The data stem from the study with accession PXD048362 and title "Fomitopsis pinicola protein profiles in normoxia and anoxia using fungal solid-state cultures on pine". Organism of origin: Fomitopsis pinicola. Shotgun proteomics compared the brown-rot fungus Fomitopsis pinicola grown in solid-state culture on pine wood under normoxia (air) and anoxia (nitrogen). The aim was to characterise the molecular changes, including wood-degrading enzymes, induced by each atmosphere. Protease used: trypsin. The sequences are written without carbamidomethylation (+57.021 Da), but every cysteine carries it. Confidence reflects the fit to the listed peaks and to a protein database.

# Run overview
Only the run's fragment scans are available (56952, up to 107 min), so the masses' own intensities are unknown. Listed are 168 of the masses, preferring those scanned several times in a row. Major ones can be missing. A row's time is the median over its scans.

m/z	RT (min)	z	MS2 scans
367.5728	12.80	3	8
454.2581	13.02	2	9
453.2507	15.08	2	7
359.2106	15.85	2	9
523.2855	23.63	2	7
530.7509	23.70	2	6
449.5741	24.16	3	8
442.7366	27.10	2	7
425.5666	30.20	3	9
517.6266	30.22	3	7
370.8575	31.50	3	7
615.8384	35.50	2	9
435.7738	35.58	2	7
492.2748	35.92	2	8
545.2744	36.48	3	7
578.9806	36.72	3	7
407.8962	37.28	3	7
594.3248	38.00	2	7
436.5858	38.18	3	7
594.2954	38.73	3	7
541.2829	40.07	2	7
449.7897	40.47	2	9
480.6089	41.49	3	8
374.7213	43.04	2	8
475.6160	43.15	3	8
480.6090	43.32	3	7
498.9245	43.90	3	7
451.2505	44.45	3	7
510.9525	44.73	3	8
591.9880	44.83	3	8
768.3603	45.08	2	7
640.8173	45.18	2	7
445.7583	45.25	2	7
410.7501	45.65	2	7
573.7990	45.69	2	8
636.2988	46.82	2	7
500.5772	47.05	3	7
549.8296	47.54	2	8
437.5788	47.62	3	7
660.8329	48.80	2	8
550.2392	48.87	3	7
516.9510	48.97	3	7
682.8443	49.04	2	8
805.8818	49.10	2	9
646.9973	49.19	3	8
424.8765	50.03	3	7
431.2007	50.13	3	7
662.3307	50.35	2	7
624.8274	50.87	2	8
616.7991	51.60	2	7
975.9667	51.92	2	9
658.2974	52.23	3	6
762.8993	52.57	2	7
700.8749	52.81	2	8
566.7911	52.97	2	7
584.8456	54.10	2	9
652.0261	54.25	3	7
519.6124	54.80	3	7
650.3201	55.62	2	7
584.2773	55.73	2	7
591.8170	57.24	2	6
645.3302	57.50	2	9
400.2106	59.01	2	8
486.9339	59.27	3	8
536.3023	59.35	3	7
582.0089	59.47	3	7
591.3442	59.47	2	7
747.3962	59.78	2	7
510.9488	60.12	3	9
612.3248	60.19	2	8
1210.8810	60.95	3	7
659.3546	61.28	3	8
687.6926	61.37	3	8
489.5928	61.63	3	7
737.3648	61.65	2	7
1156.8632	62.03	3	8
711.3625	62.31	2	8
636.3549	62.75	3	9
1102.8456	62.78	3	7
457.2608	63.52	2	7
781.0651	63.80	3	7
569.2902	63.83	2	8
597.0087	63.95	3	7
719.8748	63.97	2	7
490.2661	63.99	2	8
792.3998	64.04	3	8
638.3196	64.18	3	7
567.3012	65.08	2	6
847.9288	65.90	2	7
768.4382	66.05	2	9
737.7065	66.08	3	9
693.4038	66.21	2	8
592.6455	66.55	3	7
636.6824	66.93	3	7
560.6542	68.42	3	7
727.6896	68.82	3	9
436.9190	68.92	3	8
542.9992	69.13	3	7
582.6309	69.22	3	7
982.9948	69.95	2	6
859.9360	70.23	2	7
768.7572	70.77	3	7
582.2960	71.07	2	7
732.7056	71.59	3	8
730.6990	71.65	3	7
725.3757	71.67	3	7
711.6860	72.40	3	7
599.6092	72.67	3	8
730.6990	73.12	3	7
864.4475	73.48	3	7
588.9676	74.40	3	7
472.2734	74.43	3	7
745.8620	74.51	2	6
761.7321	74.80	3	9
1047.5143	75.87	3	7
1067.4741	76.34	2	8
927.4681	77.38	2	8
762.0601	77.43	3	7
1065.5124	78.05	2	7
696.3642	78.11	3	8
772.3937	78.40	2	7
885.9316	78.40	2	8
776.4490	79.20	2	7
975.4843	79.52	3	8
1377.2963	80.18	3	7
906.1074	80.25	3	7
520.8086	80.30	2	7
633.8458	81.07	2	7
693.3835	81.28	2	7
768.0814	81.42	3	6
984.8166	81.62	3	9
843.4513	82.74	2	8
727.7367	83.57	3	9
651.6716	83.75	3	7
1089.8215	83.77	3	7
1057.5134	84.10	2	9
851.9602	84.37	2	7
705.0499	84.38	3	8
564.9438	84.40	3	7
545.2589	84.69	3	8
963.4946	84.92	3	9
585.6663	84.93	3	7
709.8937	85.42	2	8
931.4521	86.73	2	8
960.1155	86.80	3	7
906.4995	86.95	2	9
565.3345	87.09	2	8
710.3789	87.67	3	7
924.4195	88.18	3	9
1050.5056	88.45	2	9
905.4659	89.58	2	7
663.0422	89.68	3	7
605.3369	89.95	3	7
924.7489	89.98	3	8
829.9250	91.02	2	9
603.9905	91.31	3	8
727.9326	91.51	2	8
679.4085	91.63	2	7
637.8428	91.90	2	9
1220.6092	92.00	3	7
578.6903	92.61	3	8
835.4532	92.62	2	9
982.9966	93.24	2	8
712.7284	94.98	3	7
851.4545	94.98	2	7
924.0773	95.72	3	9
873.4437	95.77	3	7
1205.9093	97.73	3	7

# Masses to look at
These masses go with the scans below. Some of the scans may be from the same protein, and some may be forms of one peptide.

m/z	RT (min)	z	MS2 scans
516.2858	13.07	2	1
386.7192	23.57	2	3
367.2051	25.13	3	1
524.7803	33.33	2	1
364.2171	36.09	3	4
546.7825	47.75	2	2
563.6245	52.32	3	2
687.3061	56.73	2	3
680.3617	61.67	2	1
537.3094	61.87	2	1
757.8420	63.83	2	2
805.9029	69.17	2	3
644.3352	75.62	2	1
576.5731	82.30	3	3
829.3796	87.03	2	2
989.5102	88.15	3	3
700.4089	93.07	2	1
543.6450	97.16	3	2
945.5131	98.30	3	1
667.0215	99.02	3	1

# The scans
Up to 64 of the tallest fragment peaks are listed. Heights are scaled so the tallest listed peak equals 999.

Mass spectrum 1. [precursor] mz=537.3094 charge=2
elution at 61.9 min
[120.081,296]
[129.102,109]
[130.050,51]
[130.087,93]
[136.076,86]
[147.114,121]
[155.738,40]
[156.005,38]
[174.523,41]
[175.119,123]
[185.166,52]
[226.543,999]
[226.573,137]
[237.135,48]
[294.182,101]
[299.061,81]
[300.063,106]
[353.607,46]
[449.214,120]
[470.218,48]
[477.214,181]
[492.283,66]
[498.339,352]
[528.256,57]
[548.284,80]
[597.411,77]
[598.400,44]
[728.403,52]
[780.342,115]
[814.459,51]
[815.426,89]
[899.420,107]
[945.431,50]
Candidate sequences:
  (-17.03)-QIDHVPLIR (0.90)
From: Clathrin heavy chain (FOMPIDRAFT_98027, S8FRR9, Fomitopsis schrenkii)
Matched peaks: 175.119 is y1+, 449.214 is a4+, 477.214 is b4+, 498.339 is y4+, 597.411 is y5+

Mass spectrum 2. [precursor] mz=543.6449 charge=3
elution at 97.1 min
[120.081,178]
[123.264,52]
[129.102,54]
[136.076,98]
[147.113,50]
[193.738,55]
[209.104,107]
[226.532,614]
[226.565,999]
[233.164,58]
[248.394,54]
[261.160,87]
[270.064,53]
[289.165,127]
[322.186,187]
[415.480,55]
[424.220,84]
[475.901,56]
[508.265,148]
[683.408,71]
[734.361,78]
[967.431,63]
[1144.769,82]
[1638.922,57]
Candidate sequences:
  AHLWPELVFLYIK (0.99)
From: Clathrin heavy chain (FOMPIDRAFT_98027, S8FRR9, Fomitopsis schrenkii)
Matched peaks: 120.081 is imm. F, 129.102 is y1-H2O+, 136.076 is imm. Y, 147.113 is y1+, 209.104 is b2+, 322.186 is b3+, 424.220 is b7++, 508.265 is b4+, 683.408 is y5+, 734.361 is b6+

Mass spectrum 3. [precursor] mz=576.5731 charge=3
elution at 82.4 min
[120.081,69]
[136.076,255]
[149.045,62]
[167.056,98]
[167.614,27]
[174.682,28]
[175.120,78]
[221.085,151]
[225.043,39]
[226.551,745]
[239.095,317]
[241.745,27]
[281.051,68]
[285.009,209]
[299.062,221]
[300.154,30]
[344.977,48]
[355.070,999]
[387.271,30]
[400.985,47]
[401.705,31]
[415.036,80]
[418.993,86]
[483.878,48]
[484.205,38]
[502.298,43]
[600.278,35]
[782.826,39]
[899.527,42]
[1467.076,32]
Candidate sequences: unknown

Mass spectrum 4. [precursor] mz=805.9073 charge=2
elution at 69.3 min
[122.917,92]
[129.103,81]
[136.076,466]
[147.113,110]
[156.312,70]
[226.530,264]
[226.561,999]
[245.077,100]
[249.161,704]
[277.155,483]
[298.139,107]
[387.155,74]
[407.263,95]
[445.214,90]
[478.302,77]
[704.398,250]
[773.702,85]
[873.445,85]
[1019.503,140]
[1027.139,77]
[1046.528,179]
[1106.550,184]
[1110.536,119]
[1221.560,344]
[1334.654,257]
Candidate sequences:
  IYIDSNSNPEAFLK (0.99)
From: Clathrin heavy chain (FOMPIDRAFT_98027, S8FRR9, Fomitopsis schrenkii)
Matched peaks: 129.103 is y1-H2O+, 136.076 is imm. Y, 147.113 is y1+, 249.161 is a2+, 277.155 is b2+, 298.139 is internal PEA, 407.263 is y3+, 478.302 is y4+, 704.398 is y6+, 1019.503 is y9+, 1106.550 is y10+, 1221.560 is y11+, 1334.654 is y12+

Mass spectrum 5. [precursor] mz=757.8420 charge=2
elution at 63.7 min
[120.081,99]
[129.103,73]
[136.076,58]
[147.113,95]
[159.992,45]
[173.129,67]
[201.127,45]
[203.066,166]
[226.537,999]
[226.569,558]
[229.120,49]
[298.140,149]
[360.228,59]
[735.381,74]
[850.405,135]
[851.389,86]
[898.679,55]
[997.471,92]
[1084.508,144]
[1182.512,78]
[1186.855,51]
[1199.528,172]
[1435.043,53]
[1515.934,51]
Candidate sequences:
  DSIDSFDNFNNVK (0.99)
From: Clathrin heavy chain (FOMPIDRAFT_98027, S8FRR9, Fomitopsis schrenkii)
Matched peaks: 120.081 is imm. F, 129.103 is y1-H2O+, 147.113 is y1+, 203.066 is b2+, 298.140 is b3-H2O+, 360.228 is y3+, 735.381 is y6+, 850.405 is y7+, 997.471 is y8+, 1084.508 is y9+, 1182.512 is y10-NH3+, 1199.528 is y10+

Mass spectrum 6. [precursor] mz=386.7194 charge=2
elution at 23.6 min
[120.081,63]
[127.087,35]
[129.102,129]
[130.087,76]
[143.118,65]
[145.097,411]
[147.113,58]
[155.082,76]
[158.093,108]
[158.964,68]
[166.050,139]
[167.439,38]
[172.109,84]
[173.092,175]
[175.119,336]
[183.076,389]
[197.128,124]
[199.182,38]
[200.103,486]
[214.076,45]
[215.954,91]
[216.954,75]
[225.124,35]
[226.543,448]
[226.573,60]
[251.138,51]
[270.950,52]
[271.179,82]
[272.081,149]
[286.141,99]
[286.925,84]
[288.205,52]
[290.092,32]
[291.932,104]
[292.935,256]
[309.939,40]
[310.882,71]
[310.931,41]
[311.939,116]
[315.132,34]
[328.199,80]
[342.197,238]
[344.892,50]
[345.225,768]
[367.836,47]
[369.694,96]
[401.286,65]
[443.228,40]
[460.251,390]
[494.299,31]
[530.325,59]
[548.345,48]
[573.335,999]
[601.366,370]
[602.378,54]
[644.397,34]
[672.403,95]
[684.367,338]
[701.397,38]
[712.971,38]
Candidate sequences:
  AQLDGLR (0.99)
From: Clathrin heavy chain (FOMPIDRAFT_98027, S8FRR9, Fomitopsis schrenkii)
Matched peaks: 158.093 is y1-NH3+, 172.109 is a2+, 175.119 is y1+, 183.076 is b2-NH3+, 200.103 is b2+, 271.179 is y2-NH3+, 286.141 is internal LDG, 288.205 is y2+, 328.199 is y3-NH3+, 342.197 is y6-H2O++, 345.225 is y3+, 443.228 is y4-NH3+, 460.251 is y4+, 573.335 is y5+, 684.367 is y6-NH3+, 701.397 is y6+

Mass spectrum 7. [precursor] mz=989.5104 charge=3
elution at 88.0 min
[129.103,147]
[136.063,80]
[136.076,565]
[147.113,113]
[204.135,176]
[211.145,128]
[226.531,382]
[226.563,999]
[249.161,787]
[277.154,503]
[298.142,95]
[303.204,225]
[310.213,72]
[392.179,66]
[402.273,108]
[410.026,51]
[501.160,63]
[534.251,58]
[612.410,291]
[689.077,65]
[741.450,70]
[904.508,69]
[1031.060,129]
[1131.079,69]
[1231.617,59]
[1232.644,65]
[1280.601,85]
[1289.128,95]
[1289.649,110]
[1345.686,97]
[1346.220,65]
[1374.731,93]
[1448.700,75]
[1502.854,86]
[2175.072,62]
Candidate sequences:
  IYIDSNSNPEAFLKENNLYEPLVVGK (0.90)
From: Clathrin heavy chain (FOMPIDRAFT_98027, S8FRR9, Fomitopsis schrenkii)
Matched peaks: 129.103 is y1-H2O+, 136.076 is imm. Y, 147.113 is y1+, 204.135 is y2+, 211.145 is internal PL, 249.161 is a2+, 277.154 is b2+, 298.142 is internal PEA, 303.204 is y3+, 310.213 is internal PLV, 392.179 is internal YID, 402.273 is y4+, 612.410 is y6+, 741.450 is y7+, 904.508 is y8+, 1131.079 is y20++, 1231.617 is y22++, 1289.128 is y23++, 1345.686 is y24++, 1374.731 is y12+

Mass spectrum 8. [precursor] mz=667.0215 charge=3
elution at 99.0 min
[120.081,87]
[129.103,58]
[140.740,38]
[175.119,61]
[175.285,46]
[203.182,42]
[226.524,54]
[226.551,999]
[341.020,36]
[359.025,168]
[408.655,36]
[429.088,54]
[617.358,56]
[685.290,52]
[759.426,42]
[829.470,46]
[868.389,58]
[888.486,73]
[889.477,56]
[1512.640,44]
Candidate sequences:
  GHFDEVLSLLEAALSLER (0.90)
From: Clathrin heavy chain (FOMPIDRAFT_98027, S8FRR9, Fomitopsis schrenkii)
Matched peaks: 120.081 is imm. F, 175.119 is y1+, 617.358 is y5+, 685.290 is b6+, 759.426 is y7+, 829.470 is y15++, 888.486 is y8+

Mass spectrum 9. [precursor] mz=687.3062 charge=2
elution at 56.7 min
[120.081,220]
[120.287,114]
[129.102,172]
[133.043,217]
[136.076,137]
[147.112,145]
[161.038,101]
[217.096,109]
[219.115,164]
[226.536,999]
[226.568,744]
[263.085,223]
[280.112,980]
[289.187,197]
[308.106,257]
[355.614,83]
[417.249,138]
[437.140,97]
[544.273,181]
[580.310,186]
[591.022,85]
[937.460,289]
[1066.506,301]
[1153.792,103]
Candidate sequences:
  CFEDELYQAAK (0.99)
From: Clathrin heavy chain (FOMPIDRAFT_98027, S8FRR9, Fomitopsis schrenkii)
Matched peaks: 120.081 is imm. F, 129.102 is y1-H2O+, 133.043 is a1+, 136.076 is imm. Y, 147.112 is y1+, 280.112 is a2+, 289.187 is y3+, 308.106 is b2+, 417.249 is y4+, 580.310 is y5+, 937.460 is y8+, 1066.506 is y9+

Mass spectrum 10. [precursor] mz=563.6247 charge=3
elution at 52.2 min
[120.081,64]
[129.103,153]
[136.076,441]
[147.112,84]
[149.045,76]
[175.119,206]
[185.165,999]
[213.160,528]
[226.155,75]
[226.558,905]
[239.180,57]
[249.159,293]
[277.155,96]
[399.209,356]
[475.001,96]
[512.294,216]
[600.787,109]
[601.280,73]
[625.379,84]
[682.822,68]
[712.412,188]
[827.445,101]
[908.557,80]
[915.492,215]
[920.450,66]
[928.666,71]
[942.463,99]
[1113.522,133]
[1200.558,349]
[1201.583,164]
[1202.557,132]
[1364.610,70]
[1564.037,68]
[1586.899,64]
Candidate sequences:
  IVLYSGNDDSLISHR (0.99)
From: Carboxypeptidase (FOMPIDRAFT_1047340, S8EDA6, Fomitopsis schrenkii)
Matched peaks: 136.076 is imm. Y, 175.119 is y1+, 185.165 is a2+, 213.160 is b2+, 249.159 is internal LY-CO, 277.155 is internal LY, 399.209 is y3+, 512.294 is y4+, 600.787 is y11++, 625.379 is y5+, 712.412 is y6+, 827.445 is y7+, 942.463 is y8+, 1113.522 is y10+, 1200.558 is y11+

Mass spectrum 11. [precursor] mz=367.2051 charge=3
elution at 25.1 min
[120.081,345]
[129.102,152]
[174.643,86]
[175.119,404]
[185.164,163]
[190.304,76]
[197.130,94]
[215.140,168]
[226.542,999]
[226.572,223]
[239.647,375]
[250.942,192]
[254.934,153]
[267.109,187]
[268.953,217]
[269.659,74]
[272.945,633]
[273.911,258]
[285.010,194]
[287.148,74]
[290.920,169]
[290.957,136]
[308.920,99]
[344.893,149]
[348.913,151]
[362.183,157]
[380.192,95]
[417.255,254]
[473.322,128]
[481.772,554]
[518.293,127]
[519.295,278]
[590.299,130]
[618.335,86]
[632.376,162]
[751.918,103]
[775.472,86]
Candidate sequences:
  HELLEFRR (0.99)
From: Clathrin heavy chain (FOMPIDRAFT_98027, S8FRR9, Fomitopsis schrenkii)
Matched peaks: 120.081 is imm. F, 175.119 is y1+, 239.647 is y3++, 267.109 is b2+, 362.183 is b3-H2O+, 380.192 is b3+, 417.255 is y6++, 481.772 is y7++, 590.299 is y4-NH3+

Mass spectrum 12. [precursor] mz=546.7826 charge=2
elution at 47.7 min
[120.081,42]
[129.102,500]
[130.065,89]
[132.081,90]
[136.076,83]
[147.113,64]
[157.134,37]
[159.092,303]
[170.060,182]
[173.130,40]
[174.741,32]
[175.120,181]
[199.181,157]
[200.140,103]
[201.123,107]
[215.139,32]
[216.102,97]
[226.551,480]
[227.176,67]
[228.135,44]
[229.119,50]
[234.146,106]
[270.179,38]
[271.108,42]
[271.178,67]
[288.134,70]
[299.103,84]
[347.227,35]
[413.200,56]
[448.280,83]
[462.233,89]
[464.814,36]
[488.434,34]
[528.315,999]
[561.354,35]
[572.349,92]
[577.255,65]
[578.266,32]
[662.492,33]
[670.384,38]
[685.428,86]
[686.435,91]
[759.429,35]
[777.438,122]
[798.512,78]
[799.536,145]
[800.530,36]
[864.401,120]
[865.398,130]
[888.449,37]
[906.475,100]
Candidate sequences:
  WEESITLSK (0.99)
From: Clathrin heavy chain (FOMPIDRAFT_98027, S8FRR9, Fomitopsis schrenkii)
Matched peaks: 129.102 is y1-H2O+, 147.113 is y1+, 159.092 is imm. W, 234.146 is y2+, 288.134 is a2+, 347.227 is y3+, 448.280 is y4+, 561.354 is y5+, 759.429 is y7-H2O+, 777.438 is y7+, 906.475 is y8+

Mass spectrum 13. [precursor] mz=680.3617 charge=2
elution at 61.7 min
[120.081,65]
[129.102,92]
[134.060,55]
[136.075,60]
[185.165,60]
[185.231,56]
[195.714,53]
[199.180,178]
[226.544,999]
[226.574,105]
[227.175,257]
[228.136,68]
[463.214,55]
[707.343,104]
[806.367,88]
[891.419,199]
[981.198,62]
Candidate sequences:
  LILEPSPFSDNK (0.45)
  IILEPSPFSDNK (0.45)
From: Clathrin heavy chain (FOMPIDRAFT_98027, S8FRR9, Fomitopsis schrenkii)
Matched peaks under the best match: 120.081 is imm. F, 129.102 is y1-H2O+, 199.180 is a2+, 227.175 is b2+, 463.214 is y4+, 707.343 is y6+, 891.419 is y8+

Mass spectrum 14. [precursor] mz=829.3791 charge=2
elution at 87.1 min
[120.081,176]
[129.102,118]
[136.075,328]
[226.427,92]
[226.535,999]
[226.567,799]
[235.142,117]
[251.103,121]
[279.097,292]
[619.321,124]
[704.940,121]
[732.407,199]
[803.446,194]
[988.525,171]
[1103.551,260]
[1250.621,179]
Candidate sequences:
  YDEFDNAALAMIER (0.99)
From: Clathrin heavy chain (FOMPIDRAFT_98027, S8FRR9, Fomitopsis schrenkii)
Matched peaks: 120.081 is imm. F, 136.075 is imm. Y, 251.103 is a2+, 279.097 is b2+, 619.321 is y5+, 732.407 is y6+, 803.446 is y7+, 988.525 is y9+, 1103.551 is y10+, 1250.621 is y11+

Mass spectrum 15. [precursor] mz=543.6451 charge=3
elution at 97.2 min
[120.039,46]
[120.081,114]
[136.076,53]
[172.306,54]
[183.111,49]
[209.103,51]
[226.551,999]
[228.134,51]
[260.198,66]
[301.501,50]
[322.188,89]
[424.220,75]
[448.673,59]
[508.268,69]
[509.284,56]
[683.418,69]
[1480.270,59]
Same precursor as scan 2 and at about the same time. Recurring here: scan 2's b2+, b3+, b4+ and y5+.
Candidate sequences:
  AHLWPELVFLYIK (0.99)
From: Clathrin heavy chain (FOMPIDRAFT_98027, S8FRR9, Fomitopsis schrenkii)
Matched peaks: 120.081 is imm. F, 136.076 is imm. Y, 209.103 is b2+, 260.198 is y2+, 322.188 is b3+, 508.268 is b4+, 683.418 is y5+

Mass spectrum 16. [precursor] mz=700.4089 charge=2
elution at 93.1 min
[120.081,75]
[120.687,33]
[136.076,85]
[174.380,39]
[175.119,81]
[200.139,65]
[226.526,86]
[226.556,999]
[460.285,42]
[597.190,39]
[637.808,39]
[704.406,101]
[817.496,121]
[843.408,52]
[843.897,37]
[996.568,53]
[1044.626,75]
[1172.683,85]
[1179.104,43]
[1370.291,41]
Candidate sequences:
  NLQNLLMLTAIR (0.99)
From: Clathrin heavy chain (FOMPIDRAFT_98027, S8FRR9, Fomitopsis schrenkii)
Matched peaks: 175.119 is y1+, 200.139 is a2+, 460.285 is y4+, 704.406 is y6+, 817.496 is y7+, 1044.626 is y9+, 1172.683 is y10+

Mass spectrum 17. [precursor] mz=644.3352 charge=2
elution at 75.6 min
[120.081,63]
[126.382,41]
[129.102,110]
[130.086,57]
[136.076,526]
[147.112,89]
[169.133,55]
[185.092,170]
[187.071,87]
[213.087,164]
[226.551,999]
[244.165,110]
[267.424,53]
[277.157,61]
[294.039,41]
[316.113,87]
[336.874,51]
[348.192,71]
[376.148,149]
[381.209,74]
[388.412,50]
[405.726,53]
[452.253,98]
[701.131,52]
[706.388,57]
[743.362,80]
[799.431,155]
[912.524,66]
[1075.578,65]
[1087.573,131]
Candidate sequences:
  DPYLAYIAYAK (0.99)
From: Clathrin heavy chain (FOMPIDRAFT_98027, S8FRR9, Fomitopsis schrenkii)
Matched peaks: 129.102 is y1-H2O+, 130.086 is y1-NH3+, 136.076 is imm. Y, 147.112 is y1+, 185.092 is a2+, 213.087 is b2+, 348.192 is internal YLA, 376.148 is b3+, 381.209 is y3+, 452.253 is y4+, 799.431 is y7+, 912.524 is y8+, 1075.578 is y9+

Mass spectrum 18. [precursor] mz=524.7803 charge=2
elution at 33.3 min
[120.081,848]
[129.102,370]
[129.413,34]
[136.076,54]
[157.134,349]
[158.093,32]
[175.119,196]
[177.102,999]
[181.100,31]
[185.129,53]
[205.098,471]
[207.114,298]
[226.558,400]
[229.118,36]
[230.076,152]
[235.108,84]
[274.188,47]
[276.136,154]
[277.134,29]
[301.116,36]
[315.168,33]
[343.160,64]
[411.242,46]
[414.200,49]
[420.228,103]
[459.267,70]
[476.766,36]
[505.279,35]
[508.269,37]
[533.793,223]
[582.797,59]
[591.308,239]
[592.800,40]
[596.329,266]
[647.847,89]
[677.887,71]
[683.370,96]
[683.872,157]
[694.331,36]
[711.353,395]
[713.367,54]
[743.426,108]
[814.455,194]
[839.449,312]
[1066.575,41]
Candidate sequences:
  SFAGNIGVQR (0.55)
  none of these (0.45)
From: Carboxypeptidase (FOMPIDRAFT_1047340, S8EDA6, Fomitopsis schrenkii), if the peptide is right
Matched peaks: 120.081 is imm. F, 158.093 is y1-NH3+, 175.119 is y1+, 207.114 is a2+, 235.108 is b2+, 459.267 is y4+, 814.455 is y8+
Likely co-fragmented peptide: GFAIDGGLKDANHVR [z=3] - 205.098 is b2+, 274.188 is y2+, 276.136 is b3+, 596.329 is y5+, 711.353 is y6+, 839.449 is y7+, 1066.575 is y10+

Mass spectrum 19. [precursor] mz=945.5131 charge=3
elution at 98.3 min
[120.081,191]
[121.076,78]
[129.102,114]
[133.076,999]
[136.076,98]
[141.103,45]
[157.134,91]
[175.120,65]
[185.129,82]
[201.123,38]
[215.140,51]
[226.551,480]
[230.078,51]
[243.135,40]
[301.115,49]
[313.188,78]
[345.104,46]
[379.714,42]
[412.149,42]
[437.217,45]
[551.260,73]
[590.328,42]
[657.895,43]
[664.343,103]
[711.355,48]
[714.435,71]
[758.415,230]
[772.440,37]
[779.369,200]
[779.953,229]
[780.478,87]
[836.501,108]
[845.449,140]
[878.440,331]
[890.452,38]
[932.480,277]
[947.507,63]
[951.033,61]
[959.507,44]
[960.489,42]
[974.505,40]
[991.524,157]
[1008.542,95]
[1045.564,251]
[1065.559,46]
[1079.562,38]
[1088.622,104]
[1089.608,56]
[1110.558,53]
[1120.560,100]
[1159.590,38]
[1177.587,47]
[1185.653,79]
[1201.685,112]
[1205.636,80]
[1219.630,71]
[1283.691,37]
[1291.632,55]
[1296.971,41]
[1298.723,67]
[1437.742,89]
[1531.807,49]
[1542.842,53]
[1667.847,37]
Candidate sequences:
  LAQICGLNVVVHAEELPALVQLYER (0.90)
From: Clathrin heavy chain (FOMPIDRAFT_98027, S8FRR9, Fomitopsis schrenkii)
Matched peaks: 136.076 is imm. Y, 157.134 is a2+, 175.120 is y1+, 185.129 is b2+, 313.188 is b3+, 1088.622 is y9+, 1201.685 is y10+, 1667.847 is y14+

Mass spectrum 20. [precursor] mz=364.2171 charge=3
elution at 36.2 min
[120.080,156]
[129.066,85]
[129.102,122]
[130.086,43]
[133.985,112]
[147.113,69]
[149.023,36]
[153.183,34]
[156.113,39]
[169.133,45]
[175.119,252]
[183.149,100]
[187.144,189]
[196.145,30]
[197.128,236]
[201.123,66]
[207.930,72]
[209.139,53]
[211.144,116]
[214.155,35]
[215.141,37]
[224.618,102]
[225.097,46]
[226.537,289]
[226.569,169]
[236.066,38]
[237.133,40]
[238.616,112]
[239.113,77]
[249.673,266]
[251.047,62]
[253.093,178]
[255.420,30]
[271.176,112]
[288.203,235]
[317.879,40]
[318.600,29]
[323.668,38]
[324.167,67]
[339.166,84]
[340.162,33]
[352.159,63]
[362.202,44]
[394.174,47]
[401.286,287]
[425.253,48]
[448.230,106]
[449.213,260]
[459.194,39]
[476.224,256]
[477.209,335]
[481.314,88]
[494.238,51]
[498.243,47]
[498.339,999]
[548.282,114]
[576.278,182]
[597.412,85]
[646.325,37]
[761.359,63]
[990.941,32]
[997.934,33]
Compared with scan 1, the neutral mass is about 17.03 Da heavier. Recurring here: scan 1's y1+, y4+ and y5+. Moved by the same mass: scan 1's b4+ to 494.238.
Candidate sequences:
  QIDHVPLIR (0.99)
From: Clathrin heavy chain (FOMPIDRAFT_98027, S8FRR9, Fomitopsis schrenkii)
Matched peaks: 169.133 is internal VP-CO, 175.119 is y1+, 183.149 is internal PL-CO, 197.128 is internal VP, 209.139 is internal HV-CO, 211.144 is internal PL, 214.155 is a2+, 225.097 is internal DH-CO, 237.133 is internal HV, 238.616 is b4-H2O++, 249.673 is y4++, 253.093 is internal DH, 271.176 is y2-NH3+, 288.203 is y2+, 339.166 is b3-H2O+, 352.159 is internal DHV, 401.286 is y3+, 425.253 is y7++, 449.213 is internal DHVP, 476.224 is b4-H2O+, 477.209 is b4-NH3+, 481.314 is y4-NH3+, 494.238 is b4+, 498.339 is y4+, 576.278 is b5-NH3+, 597.412 is y5+

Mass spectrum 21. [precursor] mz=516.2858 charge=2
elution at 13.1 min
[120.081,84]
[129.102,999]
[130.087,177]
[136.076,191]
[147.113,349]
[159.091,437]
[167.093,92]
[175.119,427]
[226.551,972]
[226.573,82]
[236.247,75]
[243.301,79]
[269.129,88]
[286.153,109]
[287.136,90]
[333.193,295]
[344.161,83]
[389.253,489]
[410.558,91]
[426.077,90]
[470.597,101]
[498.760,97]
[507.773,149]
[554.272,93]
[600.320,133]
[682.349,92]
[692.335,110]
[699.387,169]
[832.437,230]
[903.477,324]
Candidate sequences:
  KAGNTQVWK (0.99)
From: Clathrin heavy chain (FOMPIDRAFT_98027, S8FRR9, Fomitopsis schrenkii)
Matched peaks: 129.102 is y1-H2O+, 130.087 is y1-NH3+, 147.113 is y1+, 159.091 is imm. W, 333.193 is y2+, 344.161 is internal NTQ, 507.773 is parent-NH3++, 600.320 is b6+, 682.349 is b7-NH3+, 699.387 is b7+, 832.437 is y7+, 903.477 is y8+

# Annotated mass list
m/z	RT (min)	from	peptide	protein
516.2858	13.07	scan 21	KAGNTQVWK	Clathrin heavy chain (S8FRR9)
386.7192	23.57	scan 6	AQLDGLR	Clathrin heavy chain (S8FRR9)
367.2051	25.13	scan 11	HELLEFRR	Clathrin heavy chain (S8FRR9)
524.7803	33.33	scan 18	SFAGNIGVQR (uncertain)	Carboxypeptidase (S8EDA6), if the peptide is right
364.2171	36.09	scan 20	QIDHVPLIR	Clathrin heavy chain (S8FRR9)
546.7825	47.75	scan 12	WEESITLSK	Clathrin heavy chain (S8FRR9)
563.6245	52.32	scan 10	IVLYSGNDDSLISHR	Carboxypeptidase (S8EDA6)
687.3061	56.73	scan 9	CFEDELYQAAK	Clathrin heavy chain (S8FRR9)
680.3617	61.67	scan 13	LILEPSPFSDNK (I or L uncertain)	Clathrin heavy chain (S8FRR9)
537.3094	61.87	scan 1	(-17.03)-QIDHVPLIR	Clathrin heavy chain (S8FRR9)
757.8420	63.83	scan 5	DSIDSFDNFNNVK	Clathrin heavy chain (S8FRR9)
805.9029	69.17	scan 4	IYIDSNSNPEAFLK	Clathrin heavy chain (S8FRR9)
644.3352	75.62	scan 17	DPYLAYIAYAK	Clathrin heavy chain (S8FRR9)
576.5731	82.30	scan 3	no label	-
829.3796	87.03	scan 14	YDEFDNAALAMIER	Clathrin heavy chain (S8FRR9)
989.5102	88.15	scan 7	IYIDSNSNPEAFLKENNLYEPLVVGK	Clathrin heavy chain (S8FRR9)
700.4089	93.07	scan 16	NLQNLLMLTAIR	Clathrin heavy chain (S8FRR9)
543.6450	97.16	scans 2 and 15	AHLWPELVFLYIK	Clathrin heavy chain (S8FRR9)
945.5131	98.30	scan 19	LAQICGLNVVVHAEELPALVQLYER	Clathrin heavy chain (S8FRR9)
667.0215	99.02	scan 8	GHFDEVLSLLEAALSLER	Clathrin heavy chain (S8FRR9)

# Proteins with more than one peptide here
- Scans 1, 2, 4, 5, 6, 7, 8, 9, 11, 12, 13, 14, 15, 16, 17, 19, 20 and 21: 16 peptides of Clathrin heavy chain (FOMPIDRAFT_98027, S8FRR9, Fomitopsis schrenkii). These scans cover residues 888-913, 919-929, 1017-1040, 1120-1126, 1211-1221, 1252-1260, 1274-1298, 1300-1317, 1361-1387, 1447-1455, 1488-1500, 1508-1515 and 1527-1535 of its 1686 residues.